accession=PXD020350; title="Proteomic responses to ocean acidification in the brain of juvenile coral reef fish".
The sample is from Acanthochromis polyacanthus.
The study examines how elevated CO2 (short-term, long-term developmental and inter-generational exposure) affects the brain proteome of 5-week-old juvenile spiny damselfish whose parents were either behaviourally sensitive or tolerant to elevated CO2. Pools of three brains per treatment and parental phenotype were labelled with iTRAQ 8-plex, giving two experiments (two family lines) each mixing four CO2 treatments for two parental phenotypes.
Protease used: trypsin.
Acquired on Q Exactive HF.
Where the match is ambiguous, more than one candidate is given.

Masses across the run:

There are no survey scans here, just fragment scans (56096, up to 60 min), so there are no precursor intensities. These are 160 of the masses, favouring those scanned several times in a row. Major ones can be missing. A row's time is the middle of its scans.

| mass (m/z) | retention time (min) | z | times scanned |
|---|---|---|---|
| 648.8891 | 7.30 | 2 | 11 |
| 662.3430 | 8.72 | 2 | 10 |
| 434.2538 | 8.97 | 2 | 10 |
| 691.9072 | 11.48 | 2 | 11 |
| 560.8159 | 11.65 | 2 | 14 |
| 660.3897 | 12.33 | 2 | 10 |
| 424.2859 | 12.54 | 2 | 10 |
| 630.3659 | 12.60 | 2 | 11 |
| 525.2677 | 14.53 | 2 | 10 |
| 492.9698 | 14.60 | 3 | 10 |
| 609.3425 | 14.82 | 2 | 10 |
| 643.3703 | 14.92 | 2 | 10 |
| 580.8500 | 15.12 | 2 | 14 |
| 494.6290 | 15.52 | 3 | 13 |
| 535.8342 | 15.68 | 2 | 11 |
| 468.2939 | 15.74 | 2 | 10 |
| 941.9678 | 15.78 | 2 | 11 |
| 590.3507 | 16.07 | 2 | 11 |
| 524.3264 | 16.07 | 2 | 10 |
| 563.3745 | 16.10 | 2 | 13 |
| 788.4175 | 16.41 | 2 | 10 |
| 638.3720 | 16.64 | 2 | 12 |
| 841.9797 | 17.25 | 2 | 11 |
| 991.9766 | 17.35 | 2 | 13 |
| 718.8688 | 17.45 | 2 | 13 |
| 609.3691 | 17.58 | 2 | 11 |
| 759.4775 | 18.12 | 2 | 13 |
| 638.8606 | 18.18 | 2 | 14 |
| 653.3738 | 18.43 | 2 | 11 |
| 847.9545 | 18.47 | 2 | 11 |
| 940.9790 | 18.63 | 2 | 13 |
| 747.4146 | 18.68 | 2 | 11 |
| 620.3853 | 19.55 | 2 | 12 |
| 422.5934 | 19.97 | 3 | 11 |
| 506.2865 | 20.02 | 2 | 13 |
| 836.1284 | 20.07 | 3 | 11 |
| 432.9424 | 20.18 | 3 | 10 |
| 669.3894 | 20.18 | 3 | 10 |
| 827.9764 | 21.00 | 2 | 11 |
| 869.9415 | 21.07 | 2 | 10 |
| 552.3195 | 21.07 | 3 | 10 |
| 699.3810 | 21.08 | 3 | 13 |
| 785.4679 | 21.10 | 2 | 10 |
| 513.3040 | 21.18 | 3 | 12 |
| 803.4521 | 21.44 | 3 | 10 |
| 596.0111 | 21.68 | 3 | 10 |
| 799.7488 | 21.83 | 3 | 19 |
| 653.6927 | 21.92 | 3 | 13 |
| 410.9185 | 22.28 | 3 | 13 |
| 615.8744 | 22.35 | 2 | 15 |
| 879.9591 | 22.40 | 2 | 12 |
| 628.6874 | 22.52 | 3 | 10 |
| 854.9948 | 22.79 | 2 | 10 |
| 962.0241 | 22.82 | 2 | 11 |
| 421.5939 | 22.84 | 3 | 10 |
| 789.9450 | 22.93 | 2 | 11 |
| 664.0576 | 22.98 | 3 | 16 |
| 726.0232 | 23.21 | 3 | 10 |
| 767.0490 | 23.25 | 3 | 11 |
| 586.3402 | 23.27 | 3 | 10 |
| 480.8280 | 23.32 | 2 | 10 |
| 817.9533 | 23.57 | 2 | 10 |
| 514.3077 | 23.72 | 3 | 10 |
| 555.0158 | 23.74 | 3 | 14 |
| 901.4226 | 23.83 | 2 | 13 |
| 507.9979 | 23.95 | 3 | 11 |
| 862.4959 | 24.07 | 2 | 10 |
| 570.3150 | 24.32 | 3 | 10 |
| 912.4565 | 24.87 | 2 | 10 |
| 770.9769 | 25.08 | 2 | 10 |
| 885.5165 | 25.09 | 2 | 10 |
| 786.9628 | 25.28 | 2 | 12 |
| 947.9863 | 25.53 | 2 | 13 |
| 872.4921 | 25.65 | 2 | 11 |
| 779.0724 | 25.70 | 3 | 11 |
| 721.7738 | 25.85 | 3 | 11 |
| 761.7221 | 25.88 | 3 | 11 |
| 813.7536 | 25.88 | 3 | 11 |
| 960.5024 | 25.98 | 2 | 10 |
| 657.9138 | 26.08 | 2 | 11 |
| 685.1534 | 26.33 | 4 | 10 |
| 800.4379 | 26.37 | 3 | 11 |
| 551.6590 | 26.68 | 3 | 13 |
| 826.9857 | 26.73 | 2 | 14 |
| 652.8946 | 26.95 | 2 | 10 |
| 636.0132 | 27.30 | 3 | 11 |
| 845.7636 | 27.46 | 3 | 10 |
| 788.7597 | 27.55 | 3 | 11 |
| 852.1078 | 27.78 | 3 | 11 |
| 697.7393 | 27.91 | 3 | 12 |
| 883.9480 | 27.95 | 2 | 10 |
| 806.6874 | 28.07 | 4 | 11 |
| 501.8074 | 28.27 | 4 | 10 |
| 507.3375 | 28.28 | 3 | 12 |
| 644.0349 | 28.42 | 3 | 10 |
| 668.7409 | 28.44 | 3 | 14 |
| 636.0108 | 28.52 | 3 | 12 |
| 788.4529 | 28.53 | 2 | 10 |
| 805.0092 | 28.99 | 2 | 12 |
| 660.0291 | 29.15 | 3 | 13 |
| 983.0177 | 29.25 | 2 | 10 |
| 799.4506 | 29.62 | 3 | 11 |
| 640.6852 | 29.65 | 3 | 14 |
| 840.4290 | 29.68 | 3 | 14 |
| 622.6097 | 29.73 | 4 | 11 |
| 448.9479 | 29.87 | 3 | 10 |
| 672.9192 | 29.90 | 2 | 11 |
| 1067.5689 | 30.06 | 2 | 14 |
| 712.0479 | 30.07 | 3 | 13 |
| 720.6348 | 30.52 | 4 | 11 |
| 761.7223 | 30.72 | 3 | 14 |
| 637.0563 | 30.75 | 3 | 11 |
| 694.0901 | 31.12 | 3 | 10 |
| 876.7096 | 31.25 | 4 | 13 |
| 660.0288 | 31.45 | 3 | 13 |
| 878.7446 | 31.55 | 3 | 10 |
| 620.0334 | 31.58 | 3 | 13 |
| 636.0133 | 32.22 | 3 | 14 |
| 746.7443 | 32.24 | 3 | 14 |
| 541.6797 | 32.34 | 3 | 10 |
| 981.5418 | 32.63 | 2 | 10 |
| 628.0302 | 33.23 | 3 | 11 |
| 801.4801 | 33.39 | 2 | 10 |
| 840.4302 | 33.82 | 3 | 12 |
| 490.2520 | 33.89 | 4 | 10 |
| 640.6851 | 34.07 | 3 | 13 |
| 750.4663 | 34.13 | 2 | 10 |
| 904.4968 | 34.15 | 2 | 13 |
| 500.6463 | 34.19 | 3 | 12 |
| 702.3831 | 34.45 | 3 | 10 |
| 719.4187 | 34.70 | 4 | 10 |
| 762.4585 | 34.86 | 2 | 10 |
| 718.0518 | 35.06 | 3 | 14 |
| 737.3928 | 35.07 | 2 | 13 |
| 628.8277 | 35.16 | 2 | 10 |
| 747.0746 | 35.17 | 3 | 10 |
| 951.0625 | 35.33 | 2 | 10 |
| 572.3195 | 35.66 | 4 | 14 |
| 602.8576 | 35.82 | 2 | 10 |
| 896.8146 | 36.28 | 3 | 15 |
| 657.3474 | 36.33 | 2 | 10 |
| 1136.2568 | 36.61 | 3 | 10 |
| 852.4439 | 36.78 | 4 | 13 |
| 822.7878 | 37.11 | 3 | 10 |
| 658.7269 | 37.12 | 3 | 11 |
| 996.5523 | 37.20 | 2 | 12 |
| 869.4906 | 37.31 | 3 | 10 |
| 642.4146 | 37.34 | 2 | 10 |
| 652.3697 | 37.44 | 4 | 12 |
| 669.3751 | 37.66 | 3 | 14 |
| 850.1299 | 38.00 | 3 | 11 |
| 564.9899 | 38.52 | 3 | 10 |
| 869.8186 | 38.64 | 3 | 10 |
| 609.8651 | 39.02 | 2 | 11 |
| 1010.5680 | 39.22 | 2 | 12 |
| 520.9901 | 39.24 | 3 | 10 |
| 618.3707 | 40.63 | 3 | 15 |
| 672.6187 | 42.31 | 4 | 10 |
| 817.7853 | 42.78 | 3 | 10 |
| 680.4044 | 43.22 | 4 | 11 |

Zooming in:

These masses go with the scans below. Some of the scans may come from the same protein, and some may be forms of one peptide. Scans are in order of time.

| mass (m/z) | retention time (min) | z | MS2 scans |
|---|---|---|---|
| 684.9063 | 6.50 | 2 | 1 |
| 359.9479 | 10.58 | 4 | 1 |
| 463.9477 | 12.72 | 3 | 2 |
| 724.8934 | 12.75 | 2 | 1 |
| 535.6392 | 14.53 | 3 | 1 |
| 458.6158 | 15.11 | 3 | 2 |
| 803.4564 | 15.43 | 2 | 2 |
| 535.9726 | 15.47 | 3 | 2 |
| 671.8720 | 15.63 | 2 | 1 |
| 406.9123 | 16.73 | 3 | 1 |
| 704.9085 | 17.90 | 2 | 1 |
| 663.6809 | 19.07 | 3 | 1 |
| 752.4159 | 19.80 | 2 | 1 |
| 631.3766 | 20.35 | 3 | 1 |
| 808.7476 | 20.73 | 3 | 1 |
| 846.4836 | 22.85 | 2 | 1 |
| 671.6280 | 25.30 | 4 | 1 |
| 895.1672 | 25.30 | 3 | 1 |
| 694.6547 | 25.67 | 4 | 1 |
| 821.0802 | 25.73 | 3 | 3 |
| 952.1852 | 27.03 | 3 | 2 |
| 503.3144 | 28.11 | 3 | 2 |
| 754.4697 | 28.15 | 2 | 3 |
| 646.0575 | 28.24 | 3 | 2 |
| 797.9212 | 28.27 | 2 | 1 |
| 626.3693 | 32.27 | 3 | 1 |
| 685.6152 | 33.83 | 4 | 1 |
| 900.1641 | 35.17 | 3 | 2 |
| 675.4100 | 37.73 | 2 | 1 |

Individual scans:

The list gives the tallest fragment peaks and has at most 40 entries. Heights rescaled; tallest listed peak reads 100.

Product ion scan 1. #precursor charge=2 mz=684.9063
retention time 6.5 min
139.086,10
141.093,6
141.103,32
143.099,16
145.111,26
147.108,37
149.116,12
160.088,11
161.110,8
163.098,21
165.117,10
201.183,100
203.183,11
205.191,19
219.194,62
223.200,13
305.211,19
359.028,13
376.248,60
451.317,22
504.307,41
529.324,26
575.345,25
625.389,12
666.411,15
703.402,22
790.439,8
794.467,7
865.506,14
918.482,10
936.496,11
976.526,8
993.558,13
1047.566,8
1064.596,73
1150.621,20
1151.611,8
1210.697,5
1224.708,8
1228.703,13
Suggested sequence: (+304.21)-AQAQSQK(+304.21)
How sure: very strong, 99%
Source protein: Large ribosomal subunit protein eL34 (A0A3Q1FJC1)
Matched peaks: 305.211 intact tag; 376.248 b1; 451.317 y1; 504.307 b2; 575.345 b3; 666.411 y3; 703.402 b4; 790.439 b5; 794.467 y4; 865.506 y5; 918.482 b6; 976.526 y6-NH3; 993.558 y6

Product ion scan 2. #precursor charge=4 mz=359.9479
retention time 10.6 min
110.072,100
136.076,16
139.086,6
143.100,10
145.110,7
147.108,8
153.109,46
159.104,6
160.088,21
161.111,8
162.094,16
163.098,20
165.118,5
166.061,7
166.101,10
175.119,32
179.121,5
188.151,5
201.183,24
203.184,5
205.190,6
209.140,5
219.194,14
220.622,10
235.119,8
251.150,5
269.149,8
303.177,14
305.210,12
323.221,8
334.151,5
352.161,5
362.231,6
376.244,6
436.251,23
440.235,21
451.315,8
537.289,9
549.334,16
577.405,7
Suggested sequence: (+304.21)-MLHVDPHQR
How sure: very strong, 99%
Source protein: Ribosomal protein S6 kinase (A0A3Q1F4H5)
Matched peaks: 110.072 immonium H; 175.119 y1; 220.622 y3^2; 235.119 int PH; 251.150 int LH; 269.149 y4^2; 303.177 y2; 305.210 intact tag; 352.161 int HVD; 436.251 b1; 440.235 y3; 537.289 y4; 549.334 b2

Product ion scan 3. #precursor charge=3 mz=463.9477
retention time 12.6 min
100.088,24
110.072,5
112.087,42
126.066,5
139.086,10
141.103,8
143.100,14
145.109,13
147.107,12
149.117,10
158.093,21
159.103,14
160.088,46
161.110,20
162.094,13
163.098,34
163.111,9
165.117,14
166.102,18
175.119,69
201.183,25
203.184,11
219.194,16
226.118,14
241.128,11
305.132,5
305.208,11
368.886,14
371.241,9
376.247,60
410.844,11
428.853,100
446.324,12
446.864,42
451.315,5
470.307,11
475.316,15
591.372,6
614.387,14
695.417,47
Suggested sequence: (+304.21)-AVRPQVLM(+15.99)R
How sure: strong, 90%
Source protein: Large ribosomal subunit protein eL34 (A0A3Q1FJC1)
Matched peaks: 112.087 immonium R-NH3; 158.093 y1-NH3; 175.119 y1; 305.132 y2-NH3; 371.241 y3-CH4SO; 376.247 b1; 470.307 y4-CH4SO; 475.316 b2; 614.387 b3-NH3; 695.417 precursor^2

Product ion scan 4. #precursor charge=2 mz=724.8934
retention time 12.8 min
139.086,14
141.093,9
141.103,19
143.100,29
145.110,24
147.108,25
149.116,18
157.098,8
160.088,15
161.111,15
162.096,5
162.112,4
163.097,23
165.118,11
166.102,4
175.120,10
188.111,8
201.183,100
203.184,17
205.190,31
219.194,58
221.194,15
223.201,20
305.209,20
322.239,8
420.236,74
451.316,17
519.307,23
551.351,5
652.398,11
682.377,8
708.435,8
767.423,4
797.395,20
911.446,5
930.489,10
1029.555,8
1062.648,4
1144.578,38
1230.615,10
Suggested sequence: (+304.21)-DVYDNSK(+304.21)
How sure: very strong, 99%
Source protein: Ribosomal protein S6 kinase (A0A3Q1F4H5)
Matched peaks: 420.236 b1; 451.316 y1; 519.307 b2; 652.398 y3; 682.377 b3; 767.423 y4; 797.395 b4; 911.446 b5; 930.489 y5; 1029.555 y6

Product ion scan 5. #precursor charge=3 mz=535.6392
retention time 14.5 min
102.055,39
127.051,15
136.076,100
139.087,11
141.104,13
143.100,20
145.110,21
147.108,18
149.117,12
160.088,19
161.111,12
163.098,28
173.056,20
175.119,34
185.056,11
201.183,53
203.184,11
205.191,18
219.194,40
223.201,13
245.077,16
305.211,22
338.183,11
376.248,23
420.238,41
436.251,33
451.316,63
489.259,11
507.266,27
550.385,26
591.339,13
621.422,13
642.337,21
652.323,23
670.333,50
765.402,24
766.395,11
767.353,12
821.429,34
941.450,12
Suggested sequence: (+304.21)-ATNTEYAVK(+304.21)
How sure: very strong, 99%
Source protein: Ribosomal protein S6 kinase (A0A3Q1F4H5)
Matched peaks: 102.055 immonium E; 136.076 immonium Y; 305.211 intact tag; 376.248 b1; 451.316 y1; 550.385 y2; 591.339 b3; 621.422 y3; 821.429 b5

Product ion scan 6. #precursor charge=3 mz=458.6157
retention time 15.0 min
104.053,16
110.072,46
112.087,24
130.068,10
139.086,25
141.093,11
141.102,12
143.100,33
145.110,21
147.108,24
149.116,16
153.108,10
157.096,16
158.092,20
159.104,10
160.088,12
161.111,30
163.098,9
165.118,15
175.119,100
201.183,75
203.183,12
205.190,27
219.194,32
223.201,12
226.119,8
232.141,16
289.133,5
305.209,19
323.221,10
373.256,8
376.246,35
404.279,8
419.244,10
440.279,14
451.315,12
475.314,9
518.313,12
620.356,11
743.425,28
Against scan 3, this peptide measures about 16.00 Da lighter. The peaks in common include scan 3's b1, b2 and y1.
Suggested sequence: (+304.21)-AVRPQVLMR
How sure: very strong, 99%
Source protein: Large ribosomal subunit protein eL34 (A0A3Q1FJC1)
Matched peaks: 104.053 immonium M; 112.087 immonium R-NH3; 158.092 y1-NH3; 175.119 y1; 289.133 y2-NH3; 376.246 b1; 419.244 y3; 475.314 b2; 518.313 y4; 743.425 y6

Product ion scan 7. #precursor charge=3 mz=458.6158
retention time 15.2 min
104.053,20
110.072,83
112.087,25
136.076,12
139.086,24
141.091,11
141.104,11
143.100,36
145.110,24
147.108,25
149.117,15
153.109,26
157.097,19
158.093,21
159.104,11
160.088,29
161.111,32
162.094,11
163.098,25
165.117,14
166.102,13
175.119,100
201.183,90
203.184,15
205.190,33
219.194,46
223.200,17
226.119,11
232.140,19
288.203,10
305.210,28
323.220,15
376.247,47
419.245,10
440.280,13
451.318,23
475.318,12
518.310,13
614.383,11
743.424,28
The same precursor as scan 6 and at about the same time. The peaks in common include scan 6's b1, b2, y1, y3, y4 and y6.
Suggested sequence: (+304.21)-AVRPQVLMR
How sure: very strong, 99%
Source protein: Large ribosomal subunit protein eL34 (A0A3Q1FJC1)
Matched peaks: 104.053 immonium M; 112.087 immonium R-NH3; 158.093 y1-NH3; 175.119 y1; 305.210 intact tag; 376.247 b1; 419.245 y3; 475.318 b2; 518.310 y4; 743.424 y6

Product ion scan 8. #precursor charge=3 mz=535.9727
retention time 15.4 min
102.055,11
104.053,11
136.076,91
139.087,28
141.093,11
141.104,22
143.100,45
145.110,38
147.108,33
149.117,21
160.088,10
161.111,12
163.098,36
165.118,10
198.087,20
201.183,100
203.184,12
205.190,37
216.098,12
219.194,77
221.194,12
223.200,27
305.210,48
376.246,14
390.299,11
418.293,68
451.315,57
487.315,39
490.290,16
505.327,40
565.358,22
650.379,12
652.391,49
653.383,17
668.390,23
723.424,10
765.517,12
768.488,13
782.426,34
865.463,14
Suggested sequence: (+304.21)-LSYNTASNK(+304.21)
How sure: very strong, 99%
Source protein: Large ribosomal subunit protein eL34 (A0A3Q1FJC1)
Matched peaks: 136.076 immonium Y; 198.087 int NT-H2O; 216.098 int NT; 305.210 intact tag; 390.299 a1; 418.293 b1; 451.315 y1; 487.315 b2-H2O; 505.327 b2; 565.358 y2; 650.379 b3-H2O; 652.391 y3; 668.390 b3; 723.424 y4; 782.426 b4; 865.463 b5-H2O

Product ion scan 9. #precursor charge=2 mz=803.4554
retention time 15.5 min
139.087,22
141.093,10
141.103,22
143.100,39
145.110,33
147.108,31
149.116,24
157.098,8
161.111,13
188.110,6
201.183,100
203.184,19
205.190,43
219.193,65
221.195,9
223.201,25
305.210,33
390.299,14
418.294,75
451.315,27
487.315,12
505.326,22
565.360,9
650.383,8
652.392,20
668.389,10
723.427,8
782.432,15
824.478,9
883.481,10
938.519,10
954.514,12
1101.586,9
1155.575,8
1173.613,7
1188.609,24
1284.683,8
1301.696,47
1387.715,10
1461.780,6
Same neutral mass as scan 8, in a different charge state and at about the same time. Shared peaks include that scan's b1, b2, b3, b4, y1, y2, y3 and y4.
Suggested sequence: (+304.21)-LSYNTASNK(+304.21)
How sure: very strong, 99%
Source protein: Large ribosomal subunit protein eL34 (A0A3Q1FJC1)
Matched peaks: 305.210 intact tag; 390.299 a1; 418.294 b1; 451.315 y1; 487.315 b2-H2O; 505.326 b2; 565.360 y2; 650.383 b3-H2O; 652.392 y3; 668.389 b3; 723.427 y4; 782.432 b4; 824.478 y5; 883.481 b5; 938.519 y6; 954.514 b6; 1101.586 y7; 1155.575 b8; 1188.609 y8

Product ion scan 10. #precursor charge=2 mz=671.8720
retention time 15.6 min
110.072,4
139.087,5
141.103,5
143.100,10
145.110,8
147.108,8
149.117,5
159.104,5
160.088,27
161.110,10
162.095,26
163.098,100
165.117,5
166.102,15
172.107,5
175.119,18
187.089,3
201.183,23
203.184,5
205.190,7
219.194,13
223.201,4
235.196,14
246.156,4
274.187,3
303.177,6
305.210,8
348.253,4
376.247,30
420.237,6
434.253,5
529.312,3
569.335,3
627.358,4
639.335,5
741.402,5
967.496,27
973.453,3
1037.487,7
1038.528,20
Suggested sequence: (+304.21)-APENPLNQR
How sure: very strong, 99%
Source protein: Coiled-coil domain containing 124 (A0A3Q1G1Y5)
Matched peaks: 175.119 y1; 303.177 y2; 348.253 a1; 376.247 b1; 627.358 y5; 741.402 y6; 967.496 y8

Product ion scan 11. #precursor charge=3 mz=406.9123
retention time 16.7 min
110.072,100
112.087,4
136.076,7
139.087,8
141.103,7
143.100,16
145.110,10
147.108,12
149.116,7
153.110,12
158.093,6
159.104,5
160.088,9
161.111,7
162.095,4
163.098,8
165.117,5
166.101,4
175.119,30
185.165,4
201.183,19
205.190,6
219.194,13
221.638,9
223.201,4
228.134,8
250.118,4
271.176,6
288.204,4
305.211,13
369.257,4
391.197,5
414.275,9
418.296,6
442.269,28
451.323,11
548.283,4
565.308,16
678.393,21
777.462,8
Suggested sequence: (+304.21)-HVLNYLR
How sure: very strong, 99%
Source protein: Potassium channel tetramerization domain containing 4 (A0A3Q1FEK4)
Matched peaks: 110.072 immonium H; 112.087 immonium R-NH3; 136.076 immonium Y; 158.093 y1-NH3; 175.119 y1; 221.638 b1^2; 228.134 int LN; 271.176 b2^2; 288.204 y2; 305.211 intact tag; 391.197 int LNY; 414.275 a1; 442.269 b1; 548.283 y4-NH3; 565.308 y4; 678.393 y5; 777.462 y6

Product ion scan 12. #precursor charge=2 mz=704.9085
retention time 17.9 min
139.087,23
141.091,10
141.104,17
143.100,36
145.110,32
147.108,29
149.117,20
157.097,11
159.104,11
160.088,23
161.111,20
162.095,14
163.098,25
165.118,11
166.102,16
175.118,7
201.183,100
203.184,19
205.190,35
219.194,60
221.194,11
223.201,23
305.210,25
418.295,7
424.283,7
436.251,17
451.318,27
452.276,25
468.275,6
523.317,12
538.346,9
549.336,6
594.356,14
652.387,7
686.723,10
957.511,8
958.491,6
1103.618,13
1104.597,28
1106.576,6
Suggested sequence: (+304.21)-FAAYNSK(+304.21)
How sure: strong, 90%
Source protein: Coiled-coil domain containing 124 (A0A3Q1G1Y5)
Matched peaks: 305.210 intact tag; 424.283 a1; 451.318 y1; 452.276 b1; 523.317 b2; 538.346 y2; 594.356 b3; 652.387 y3; 958.491 b6

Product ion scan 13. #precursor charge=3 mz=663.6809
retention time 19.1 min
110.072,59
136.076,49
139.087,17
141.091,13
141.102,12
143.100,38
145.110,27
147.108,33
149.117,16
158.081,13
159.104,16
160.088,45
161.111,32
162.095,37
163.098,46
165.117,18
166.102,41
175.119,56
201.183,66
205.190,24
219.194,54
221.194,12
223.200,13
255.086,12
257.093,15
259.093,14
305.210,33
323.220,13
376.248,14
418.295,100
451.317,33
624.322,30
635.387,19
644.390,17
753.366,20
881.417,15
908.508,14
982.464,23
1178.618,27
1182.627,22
Suggested sequence: (+304.21)-LPEYTVTQESGPAHR
How sure: very strong, 99%
Source protein: RISC-loading complex subunit TARBP2 (TARBP2, A0A3Q1GGU8)
Matched peaks: 110.072 immonium H; 136.076 immonium Y; 175.119 y1; 305.210 intact tag; 418.295 b1; 624.322 y6; 644.390 b3; 753.366 y7; 881.417 y8; 908.508 b5; 982.464 y9

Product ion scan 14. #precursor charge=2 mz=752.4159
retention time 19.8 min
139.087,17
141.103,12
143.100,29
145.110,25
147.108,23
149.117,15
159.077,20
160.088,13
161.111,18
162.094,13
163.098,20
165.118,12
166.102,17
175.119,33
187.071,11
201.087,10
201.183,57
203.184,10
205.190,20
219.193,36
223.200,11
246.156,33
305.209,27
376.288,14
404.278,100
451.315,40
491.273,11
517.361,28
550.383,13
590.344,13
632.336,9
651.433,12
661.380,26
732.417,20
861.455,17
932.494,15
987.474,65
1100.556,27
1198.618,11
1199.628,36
Suggested sequence: (+304.21)-VIPEEGTVEAR
How sure: very strong, 99%
Source protein: Coiled-coil domain containing 124 (A0A3Q1G1Y5)
Matched peaks: 175.119 y1; 246.156 y2; 376.288 a1; 404.278 b1; 517.361 b2; 632.336 y6; 987.474 y9; 1100.556 y10

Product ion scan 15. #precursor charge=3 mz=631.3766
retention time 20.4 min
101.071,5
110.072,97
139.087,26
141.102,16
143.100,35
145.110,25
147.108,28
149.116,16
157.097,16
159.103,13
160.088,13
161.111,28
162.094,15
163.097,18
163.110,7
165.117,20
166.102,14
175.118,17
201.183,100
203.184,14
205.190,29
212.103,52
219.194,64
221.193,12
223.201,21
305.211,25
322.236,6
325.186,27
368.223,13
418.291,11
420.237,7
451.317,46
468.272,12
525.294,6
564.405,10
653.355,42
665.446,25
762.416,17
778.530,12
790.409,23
Suggested sequence: (+304.21)-YGQHPNIITLK(+304.21)
How sure: very strong, 99%
Source protein: Ribosomal protein S6 kinase (A0A3Q1F4H5)
Matched peaks: 101.071 immonium Q; 110.072 immonium H; 305.211 intact tag; 325.186 int PNI; 451.317 y1; 468.272 b1; 525.294 b2; 564.405 y2; 653.355 b3; 665.446 y3; 762.416 a4; 778.530 y4; 790.409 b4

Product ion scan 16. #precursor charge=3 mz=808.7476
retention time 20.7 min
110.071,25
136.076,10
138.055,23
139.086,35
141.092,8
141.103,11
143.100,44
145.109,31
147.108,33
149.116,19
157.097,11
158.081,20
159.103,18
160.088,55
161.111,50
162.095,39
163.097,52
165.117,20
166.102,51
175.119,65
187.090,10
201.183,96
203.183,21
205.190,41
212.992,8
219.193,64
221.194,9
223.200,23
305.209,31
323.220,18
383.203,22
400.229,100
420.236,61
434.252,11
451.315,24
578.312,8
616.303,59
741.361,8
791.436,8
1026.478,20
Suggested sequence: (+304.21)-DASYITLSSRPTPDSEPGAR
How sure: strong, 90%
Source protein: Family with sequence similarity 234 member B (A0A3Q1EJD0)
Matched peaks: 136.076 immonium Y; 175.119 y1; 305.209 intact tag; 383.203 y4-NH3; 400.229 y4; 420.236 b1; 578.312 b3; 616.303 y6; 741.361 b4; 1026.478 y10

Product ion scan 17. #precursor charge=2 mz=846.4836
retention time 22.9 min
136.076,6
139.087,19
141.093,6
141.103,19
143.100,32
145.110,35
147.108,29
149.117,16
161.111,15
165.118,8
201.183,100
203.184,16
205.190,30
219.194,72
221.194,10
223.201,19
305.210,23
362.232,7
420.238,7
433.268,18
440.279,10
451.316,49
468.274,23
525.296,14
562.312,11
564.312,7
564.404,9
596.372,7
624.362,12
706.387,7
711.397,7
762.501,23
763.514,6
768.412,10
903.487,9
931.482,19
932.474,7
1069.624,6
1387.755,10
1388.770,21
Suggested sequence: (+304.21)-GAMAATYSALK(+304.21)
How sure: strong, 90%
Source protein: Ribosomal protein S6 kinase (A0A3Q1F4H5)
Matched peaks: 136.076 immonium Y; 305.210 intact tag; 362.232 b1; 433.268 b2; 451.316 y1; 564.312 b3; 564.404 y2; 706.387 b5
Another precursor seems to contribute: (+304.21)-YGVSGYPTLK(+304.21), charge 2, m/z 846.99; its peaks: 525.296 b2; 624.362 b3; 711.397 b4; 762.501 y4; 931.482 b6; 1069.624 y7

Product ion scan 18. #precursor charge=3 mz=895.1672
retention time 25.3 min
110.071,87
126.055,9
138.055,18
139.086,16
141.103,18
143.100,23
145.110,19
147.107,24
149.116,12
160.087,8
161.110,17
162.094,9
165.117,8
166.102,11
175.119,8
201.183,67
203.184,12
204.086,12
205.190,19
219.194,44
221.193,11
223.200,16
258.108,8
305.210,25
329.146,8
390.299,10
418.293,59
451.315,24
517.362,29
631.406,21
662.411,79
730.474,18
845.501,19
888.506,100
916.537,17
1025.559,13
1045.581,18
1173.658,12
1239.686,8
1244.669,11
Suggested sequence: (+304.21)-LVNVDAEQATVTLHPEPNK(+304.21)
How sure: very strong, 99%
Source protein: Palmitoyltransferase (A0A3Q1FWI4)
Matched peaks: 110.071 immonium H; 258.108 int EQ; 305.210 intact tag; 329.146 int NVD; 390.299 a1; 418.293 b1; 451.315 y1; 517.362 b2; 631.406 b3; 662.411 y3; 730.474 b4; 845.501 b5; 888.506 y5; 916.537 b6; 1025.559 y6; 1045.581 b7; 1239.686 y8; 1244.669 b9

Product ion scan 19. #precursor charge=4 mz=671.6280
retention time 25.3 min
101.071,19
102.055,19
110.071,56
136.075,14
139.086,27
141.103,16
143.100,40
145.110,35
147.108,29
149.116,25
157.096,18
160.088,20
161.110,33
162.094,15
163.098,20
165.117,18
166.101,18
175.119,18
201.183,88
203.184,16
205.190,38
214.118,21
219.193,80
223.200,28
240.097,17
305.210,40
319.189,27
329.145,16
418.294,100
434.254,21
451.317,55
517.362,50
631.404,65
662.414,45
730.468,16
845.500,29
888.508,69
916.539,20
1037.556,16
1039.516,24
The same neutral mass as scan 18, at another charge and at about the same time. Shared peaks include scan 18's b2, b3, b4, b5, b6, y1, y3 and y5.
Suggested sequence: (+304.21)-LVNVDAEQATVTLHPEPNK(+304.21)
How sure: very strong, 99%
Source protein: Palmitoyltransferase (A0A3Q1FWI4)
Matched peaks: 101.071 immonium Q; 102.055 immonium E; 110.071 immonium H; 305.210 intact tag; 329.145 int NVD; 418.294 b1; 451.317 y1; 517.362 b2; 631.404 b3; 662.414 y3; 730.468 b4; 845.500 b5; 888.508 y5; 916.539 b6

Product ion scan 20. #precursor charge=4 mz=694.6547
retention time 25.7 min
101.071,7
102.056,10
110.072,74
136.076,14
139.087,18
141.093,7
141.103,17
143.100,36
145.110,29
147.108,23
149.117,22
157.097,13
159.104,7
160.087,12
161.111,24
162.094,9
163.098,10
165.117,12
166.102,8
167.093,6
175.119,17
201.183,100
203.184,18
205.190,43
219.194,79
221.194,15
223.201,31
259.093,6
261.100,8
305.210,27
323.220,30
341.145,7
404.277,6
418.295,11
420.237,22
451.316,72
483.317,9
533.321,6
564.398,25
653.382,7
Suggested sequence: (+304.21)-DLK(+304.21)PENILLDEEGHIK(+304.21)
How sure: strong, 90%
Source protein: Ribosomal protein S6 kinase (A0A3Q1F4H5)
Matched peaks: 102.056 immonium E; 110.072 immonium H; 305.210 intact tag; 341.145 int PEN; 420.237 b1; 451.316 y1; 483.317 b3^2; 533.321 b2; 564.398 y2; 653.382 b6^2

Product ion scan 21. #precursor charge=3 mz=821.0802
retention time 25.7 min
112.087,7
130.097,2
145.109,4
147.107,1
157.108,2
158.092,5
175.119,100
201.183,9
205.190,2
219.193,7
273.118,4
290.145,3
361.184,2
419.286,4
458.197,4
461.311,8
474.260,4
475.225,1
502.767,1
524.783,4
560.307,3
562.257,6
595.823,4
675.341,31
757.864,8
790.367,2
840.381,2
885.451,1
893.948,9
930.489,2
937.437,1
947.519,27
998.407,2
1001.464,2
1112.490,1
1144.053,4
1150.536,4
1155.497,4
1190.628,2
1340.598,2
Suggested sequence: no reliable match

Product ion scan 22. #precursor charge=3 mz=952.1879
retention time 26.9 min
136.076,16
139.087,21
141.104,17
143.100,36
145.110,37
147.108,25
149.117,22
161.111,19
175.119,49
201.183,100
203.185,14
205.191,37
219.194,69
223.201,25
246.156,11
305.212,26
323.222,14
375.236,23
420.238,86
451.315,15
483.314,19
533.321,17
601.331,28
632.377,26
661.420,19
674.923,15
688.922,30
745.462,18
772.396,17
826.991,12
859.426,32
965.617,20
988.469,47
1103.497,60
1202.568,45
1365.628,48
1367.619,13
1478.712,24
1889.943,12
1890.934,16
Suggested sequence: (+304.21)-DLK(+304.21)PSNILYVDESGNPESIR
How sure: very strong, 99%
Source protein: Ribosomal protein S6 kinase (A0A3Q1F4H5)
Matched peaks: 136.076 immonium Y; 175.119 y1; 305.212 intact tag; 375.236 y3; 420.238 b1; 483.314 b3^2; 533.321 b2; 601.331 y5; 632.377 b6^2; 688.922 b7^2; 745.462 b8^2; 772.396 y7; 826.991 b9^2; 859.426 y8; 965.617 b3; 988.469 y9; 1103.497 y10; 1202.568 y11; 1365.628 y12; 1478.712 y13; 1889.943 y17; 1890.934 y17 iso1

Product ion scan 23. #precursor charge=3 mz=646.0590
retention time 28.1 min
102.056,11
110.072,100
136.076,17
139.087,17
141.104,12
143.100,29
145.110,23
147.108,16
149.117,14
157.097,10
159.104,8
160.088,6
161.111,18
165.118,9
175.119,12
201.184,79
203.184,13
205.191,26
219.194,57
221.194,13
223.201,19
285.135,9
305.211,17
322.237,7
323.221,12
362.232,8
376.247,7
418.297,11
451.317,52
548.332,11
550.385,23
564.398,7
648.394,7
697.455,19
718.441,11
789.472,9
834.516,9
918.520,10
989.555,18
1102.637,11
Suggested sequence: (+304.21)-GSVVAAEALHFVK(+304.21)
How sure: strong, 90%
Source protein: Potassium channel tetramerization domain containing 4 (A0A3Q1FEK4)
Matched peaks: 102.056 immonium E; 110.072 immonium H; 305.211 intact tag; 362.232 b1; 451.317 y1; 548.332 b3; 550.385 y2; 697.455 y3; 718.441 b5; 789.472 b6; 834.516 y4; 918.520 b7; 989.555 b8; 1102.637 b9

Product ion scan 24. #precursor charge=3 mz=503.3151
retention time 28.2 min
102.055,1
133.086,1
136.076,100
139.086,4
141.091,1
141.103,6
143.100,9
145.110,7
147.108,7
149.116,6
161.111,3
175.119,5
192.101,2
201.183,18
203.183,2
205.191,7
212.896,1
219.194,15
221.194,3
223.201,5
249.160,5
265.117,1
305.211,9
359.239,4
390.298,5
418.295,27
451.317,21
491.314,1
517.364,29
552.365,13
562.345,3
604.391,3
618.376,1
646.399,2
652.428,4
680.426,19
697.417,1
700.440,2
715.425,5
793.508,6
Suggested sequence: (+304.21)-IVYLYTK(+304.21)
How sure: very strong, 99%
Source protein: Large ribosomal subunit protein eL34 (A0A3Q1FJC1)
Matched peaks: 136.076 immonium Y; 265.117 int YT; 305.211 intact tag; 390.298 a1; 418.295 b1; 451.317 y1; 517.364 b2; 552.365 y2; 652.428 a3; 680.426 b3; 697.417 y3-H2O; 715.425 y3; 793.508 b4

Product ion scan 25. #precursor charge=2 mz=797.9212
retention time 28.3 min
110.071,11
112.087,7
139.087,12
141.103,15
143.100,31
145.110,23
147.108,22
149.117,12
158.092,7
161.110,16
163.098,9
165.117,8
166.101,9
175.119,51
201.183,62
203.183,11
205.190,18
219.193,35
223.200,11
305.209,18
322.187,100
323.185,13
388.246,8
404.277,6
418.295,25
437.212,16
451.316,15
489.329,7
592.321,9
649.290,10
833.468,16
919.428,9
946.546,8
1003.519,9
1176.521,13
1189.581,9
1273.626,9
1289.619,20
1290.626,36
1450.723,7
Suggested sequence: (+304.21)-TGELQLPDDFR
How sure: very strong, 99%
Source protein: Potassium channel tetramerization domain containing 4 (A0A3Q1FEK4)
Matched peaks: 112.087 immonium R-NH3; 158.092 y1-NH3; 175.119 y1; 305.209 intact tag; 322.187 y2; 437.212 y3; 592.321 b3; 649.290 y5; 833.468 b5; 946.546 b6; 1003.519 y8; 1189.581 y10

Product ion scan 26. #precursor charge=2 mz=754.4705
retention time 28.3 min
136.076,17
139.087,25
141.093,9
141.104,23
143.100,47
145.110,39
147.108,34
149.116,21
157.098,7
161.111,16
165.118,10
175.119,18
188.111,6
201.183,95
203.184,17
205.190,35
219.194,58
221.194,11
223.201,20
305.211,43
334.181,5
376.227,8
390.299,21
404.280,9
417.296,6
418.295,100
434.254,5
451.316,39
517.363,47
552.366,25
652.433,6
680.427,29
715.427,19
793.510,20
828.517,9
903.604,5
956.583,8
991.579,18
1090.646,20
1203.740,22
Same neutral mass as scan 24, in a different charge state and at about the same time. The peaks in common include scan 24's b1, b2, b3, b4, y1, y2 and y3.
Suggested sequence: (+304.21)-IVYLYTK(+304.21)
How sure: very strong, 99%
Source protein: Large ribosomal subunit protein eL34 (A0A3Q1FJC1)
Matched peaks: 136.076 immonium Y; 305.211 intact tag; 390.299 a1; 418.295 b1; 451.316 y1; 517.363 b2; 552.366 y2; 652.433 a3; 680.427 b3; 715.427 y3; 793.510 b4; 828.517 y4; 956.583 b5; 991.579 y5; 1090.646 y6

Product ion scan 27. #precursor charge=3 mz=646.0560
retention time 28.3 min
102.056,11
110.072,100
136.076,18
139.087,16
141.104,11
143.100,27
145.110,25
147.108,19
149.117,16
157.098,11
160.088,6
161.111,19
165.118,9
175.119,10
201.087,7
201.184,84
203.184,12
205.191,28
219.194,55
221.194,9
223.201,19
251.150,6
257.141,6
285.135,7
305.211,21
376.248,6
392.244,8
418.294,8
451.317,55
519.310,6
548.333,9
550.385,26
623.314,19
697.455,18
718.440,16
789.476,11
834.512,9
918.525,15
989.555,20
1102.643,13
The same precursor as scan 23 and at about the same time. Recurring here: scan 23's b6, b7, b8, b9, y1, y2, y3 and y4.
Suggested sequence: (+304.21)-GSVVAAEALHFVK(+304.21)
How sure: very strong, 98%
Source protein: Potassium channel tetramerization domain containing 4 (A0A3Q1FEK4)
Matched peaks: 102.056 immonium E; 110.072 immonium H; 305.211 intact tag; 451.317 y1; 548.333 b3; 550.385 y2; 697.455 y3; 718.440 b5; 789.476 b6; 834.512 y4; 918.525 b7; 989.555 b8; 1102.643 b9

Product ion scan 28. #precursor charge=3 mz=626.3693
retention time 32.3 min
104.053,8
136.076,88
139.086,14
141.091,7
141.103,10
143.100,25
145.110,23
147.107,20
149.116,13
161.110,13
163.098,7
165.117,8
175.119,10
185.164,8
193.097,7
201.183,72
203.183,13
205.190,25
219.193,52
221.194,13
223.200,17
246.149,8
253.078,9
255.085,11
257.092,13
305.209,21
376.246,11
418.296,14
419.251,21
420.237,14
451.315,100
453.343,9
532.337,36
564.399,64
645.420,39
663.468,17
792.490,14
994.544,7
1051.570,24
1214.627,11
Suggested sequence: (+304.21)-NLLFSDGYVLK(+304.21)
How sure: very strong, 99%
Source protein: Ribosomal protein S6 kinase (A0A3Q1F4H5)
Matched peaks: 136.076 immonium Y; 305.209 intact tag; 419.251 b1; 451.315 y1; 532.337 b2; 564.399 y2; 645.420 b3; 663.468 y3; 792.490 b4; 994.544 b6; 1051.570 b7; 1214.627 b8

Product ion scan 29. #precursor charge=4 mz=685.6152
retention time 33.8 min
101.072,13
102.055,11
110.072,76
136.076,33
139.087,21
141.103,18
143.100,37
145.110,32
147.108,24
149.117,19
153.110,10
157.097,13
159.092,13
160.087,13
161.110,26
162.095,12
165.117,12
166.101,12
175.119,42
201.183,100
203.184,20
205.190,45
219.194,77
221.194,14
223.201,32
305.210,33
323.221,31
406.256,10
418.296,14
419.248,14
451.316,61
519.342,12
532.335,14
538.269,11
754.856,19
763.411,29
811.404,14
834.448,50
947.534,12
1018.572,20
Suggested sequence: (+304.21)-TIEDAIAVLSTGPEDLDRHPER via the M+1 peak
How sure: strong, 90%
Source protein: Coiled-coil domain containing 124 (A0A3Q1G1Y5)
Matched peaks: 102.055 immonium E; 110.072 immonium H; 175.119 y1; 305.210 intact tag; 406.256 b1; 519.342 b2; 538.269 y4; 754.856 y13^2; 763.411 b4; 811.404 y14^2; 834.448 b5; 947.534 b6; 1018.572 b7

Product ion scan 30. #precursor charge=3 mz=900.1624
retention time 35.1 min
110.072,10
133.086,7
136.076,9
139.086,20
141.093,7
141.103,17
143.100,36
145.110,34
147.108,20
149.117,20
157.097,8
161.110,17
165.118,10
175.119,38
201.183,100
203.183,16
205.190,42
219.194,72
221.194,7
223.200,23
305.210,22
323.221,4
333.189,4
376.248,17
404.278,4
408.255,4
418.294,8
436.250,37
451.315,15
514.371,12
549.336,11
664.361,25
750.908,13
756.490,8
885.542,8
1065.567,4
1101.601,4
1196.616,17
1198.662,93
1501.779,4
Suggested sequence: (+304.21)-MIDK(+304.21)TSTDPSEEIEILLR
How sure: very strong, 99%
Source protein: Ribosomal protein S6 kinase (A0A3Q1F4H5)
Matched peaks: 175.119 y1; 305.210 intact tag; 408.255 a1; 436.250 b1; 514.371 y4; 549.336 b2; 664.361 b3; 750.908 b8^2; 756.490 y6; 885.542 y7; 1101.601 y9; 1198.662 y10; 1501.779 y13

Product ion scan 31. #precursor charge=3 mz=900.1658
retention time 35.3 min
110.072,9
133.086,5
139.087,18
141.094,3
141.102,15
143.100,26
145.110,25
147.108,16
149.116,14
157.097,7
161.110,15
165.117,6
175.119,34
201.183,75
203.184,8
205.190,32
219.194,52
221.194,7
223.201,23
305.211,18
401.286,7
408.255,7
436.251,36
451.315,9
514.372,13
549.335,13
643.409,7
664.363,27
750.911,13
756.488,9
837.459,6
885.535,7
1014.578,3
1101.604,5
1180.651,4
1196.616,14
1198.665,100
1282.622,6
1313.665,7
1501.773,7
Same precursor as scan 30 and at about the same time. Recurring here: that scan's b8^2, y1, y4, y6, y7, y9, y10 and y13.
Suggested sequence: (+304.21)-MIDK(+304.21)TSTDPSEEIEILLR
How sure: very strong, 99%
Source protein: Ribosomal protein S6 kinase (A0A3Q1F4H5)
Matched peaks: 175.119 y1; 305.211 intact tag; 401.286 y3; 408.255 a1; 436.251 b1; 514.372 y4; 549.335 b2; 643.409 y5; 664.363 b3; 750.911 b8^2; 756.488 y6; 885.535 y7; 1014.578 y8; 1101.604 y9; 1180.651 y10-H2O; 1198.665 y10; 1501.773 y13

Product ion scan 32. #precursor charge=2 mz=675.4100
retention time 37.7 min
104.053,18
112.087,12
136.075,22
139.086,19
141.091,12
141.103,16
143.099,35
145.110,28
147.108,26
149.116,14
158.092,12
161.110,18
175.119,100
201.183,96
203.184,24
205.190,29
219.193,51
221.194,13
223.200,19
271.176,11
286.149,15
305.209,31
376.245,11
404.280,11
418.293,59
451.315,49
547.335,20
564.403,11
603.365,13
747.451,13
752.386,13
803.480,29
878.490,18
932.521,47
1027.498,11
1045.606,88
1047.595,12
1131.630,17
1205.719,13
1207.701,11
Suggested sequence: (+304.21)-LETVMLALR
How sure: very strong, 99%
Source protein: Potassium channel tetramerization domain containing 4 (A0A3Q1FEK4)
Matched peaks: 104.053 immonium M; 112.087 immonium R-NH3; 158.092 y1-NH3; 175.119 y1; 271.176 y2-NH3; 305.209 intact tag; 418.293 b1; 547.335 b2; 603.365 y5; 747.451 b4; 803.480 y7; 878.490 b5; 932.521 y8

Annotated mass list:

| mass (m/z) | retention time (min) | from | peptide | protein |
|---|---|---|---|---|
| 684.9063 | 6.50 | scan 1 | (+304.21)-AQAQSQK(+304.21) | Large ribosomal subunit protein eL34 (A0A3Q1FJC1) |
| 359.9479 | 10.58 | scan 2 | (+304.21)-MLHVDPHQR | Ribosomal protein S6 kinase (A0A3Q1F4H5) |
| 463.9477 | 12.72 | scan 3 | (+304.21)-AVRPQVLM(+15.99)R | Large ribosomal subunit protein eL34 (A0A3Q1FJC1) |
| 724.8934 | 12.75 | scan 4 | (+304.21)-DVYDNSK(+304.21) | Ribosomal protein S6 kinase (A0A3Q1F4H5) |
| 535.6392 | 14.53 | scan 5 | (+304.21)-ATNTEYAVK(+304.21) | Ribosomal protein S6 kinase (A0A3Q1F4H5) |
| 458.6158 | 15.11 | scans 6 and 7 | (+304.21)-AVRPQVLMR | Large ribosomal subunit protein eL34 (A0A3Q1FJC1) |
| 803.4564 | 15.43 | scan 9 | (+304.21)-LSYNTASNK(+304.21) | Large ribosomal subunit protein eL34 (A0A3Q1FJC1) |
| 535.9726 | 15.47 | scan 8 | (+304.21)-LSYNTASNK(+304.21) | Large ribosomal subunit protein eL34 (A0A3Q1FJC1) |
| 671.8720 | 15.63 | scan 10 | (+304.21)-APENPLNQR | Coiled-coil domain containing 124 (A0A3Q1G1Y5) |
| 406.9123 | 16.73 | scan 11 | (+304.21)-HVLNYLR | Potassium channel tetramerization domain containing 4 (A0A3Q1FEK4) |
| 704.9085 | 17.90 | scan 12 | (+304.21)-FAAYNSK(+304.21) | Coiled-coil domain containing 124 (A0A3Q1G1Y5) |
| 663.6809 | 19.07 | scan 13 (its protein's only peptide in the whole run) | (+304.21)-LPEYTVTQESGPAHR | TARBP2 (rests on one peptide) |
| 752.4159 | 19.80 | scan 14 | (+304.21)-VIPEEGTVEAR | Coiled-coil domain containing 124 (A0A3Q1G1Y5) |
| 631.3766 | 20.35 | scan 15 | (+304.21)-YGQHPNIITLK(+304.21) | Ribosomal protein S6 kinase (A0A3Q1F4H5) |
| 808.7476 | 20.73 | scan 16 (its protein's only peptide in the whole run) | (+304.21)-DASYITLSSRPTPDSEPGAR | Family with sequence similarity 234 member B (A0A3Q1EJD0) (rests on one peptide) |
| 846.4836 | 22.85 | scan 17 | (+304.21)-GAMAATYSALK(+304.21) | Ribosomal protein S6 kinase (A0A3Q1F4H5) |
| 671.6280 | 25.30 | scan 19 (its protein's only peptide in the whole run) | (+304.21)-LVNVDAEQATVTLHPEPNK(+304.21) | Palmitoyltransferase (A0A3Q1FWI4) (rests on one peptide) |
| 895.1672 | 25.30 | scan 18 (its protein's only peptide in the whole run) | (+304.21)-LVNVDAEQATVTLHPEPNK(+304.21) | Palmitoyltransferase (A0A3Q1FWI4) (rests on one peptide) |
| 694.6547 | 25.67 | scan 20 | (+304.21)-DLK(+304.21)PENILLDEEGHIK(+304.21) | Ribosomal protein S6 kinase (A0A3Q1F4H5) |
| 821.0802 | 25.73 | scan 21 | unlabelled | - |
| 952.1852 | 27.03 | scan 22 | (+304.21)-DLK(+304.21)PSNILYVDESGNPESIR | Ribosomal protein S6 kinase (A0A3Q1F4H5) |
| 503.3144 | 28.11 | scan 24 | (+304.21)-IVYLYTK(+304.21) | Large ribosomal subunit protein eL34 (A0A3Q1FJC1) |
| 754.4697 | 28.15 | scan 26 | (+304.21)-IVYLYTK(+304.21) | Large ribosomal subunit protein eL34 (A0A3Q1FJC1) |
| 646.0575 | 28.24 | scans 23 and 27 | (+304.21)-GSVVAAEALHFVK(+304.21) | Potassium channel tetramerization domain containing 4 (A0A3Q1FEK4) |
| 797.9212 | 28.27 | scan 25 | (+304.21)-TGELQLPDDFR | Potassium channel tetramerization domain containing 4 (A0A3Q1FEK4) |
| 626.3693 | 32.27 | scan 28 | (+304.21)-NLLFSDGYVLK(+304.21) | Ribosomal protein S6 kinase (A0A3Q1F4H5) |
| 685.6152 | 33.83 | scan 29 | (+304.21)-TIEDAIAVLSTGPEDLDRHPER via the M+1 peak | Coiled-coil domain containing 124 (A0A3Q1G1Y5) |
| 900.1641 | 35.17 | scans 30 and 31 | (+304.21)-MIDK(+304.21)TSTDPSEEIEILLR | Ribosomal protein S6 kinase (A0A3Q1F4H5) |
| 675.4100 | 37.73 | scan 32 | (+304.21)-LETVMLALR | Potassium channel tetramerization domain containing 4 (A0A3Q1FEK4) |

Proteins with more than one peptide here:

- Scans 1, 3, 6, 7, 8, 9, 24 and 26: 4 peptides of Large ribosomal subunit protein eL34 (A0A3Q1FJC1). These scans cover residues 11-19, 30-36, 58-66 and 109-115 of its 127 residues.
- Scans 2, 4, 5, 15, 17, 20, 22, 28, 30 and 31: 9 peptides of Ribosomal protein S6 kinase (A0A3Q1F4H5). These scans cover residues 187-202, 411-421, 439-483, 535-554, 655-663 and 696-706 of its 735 residues.
- Scans 10, 12, 14 and 29: 4 peptides of Coiled-coil domain containing 124 (A0A3Q1G1Y5). These scans cover residues 135-167 and 207-222 of its 222 residues.
- Scans 11, 23, 25, 27 and 32: 4 peptides of Potassium channel tetramerization domain containing 4 (A0A3Q1FEK4). These scans cover residues 88-105, 224-232 and 246-258 of its 258 residues.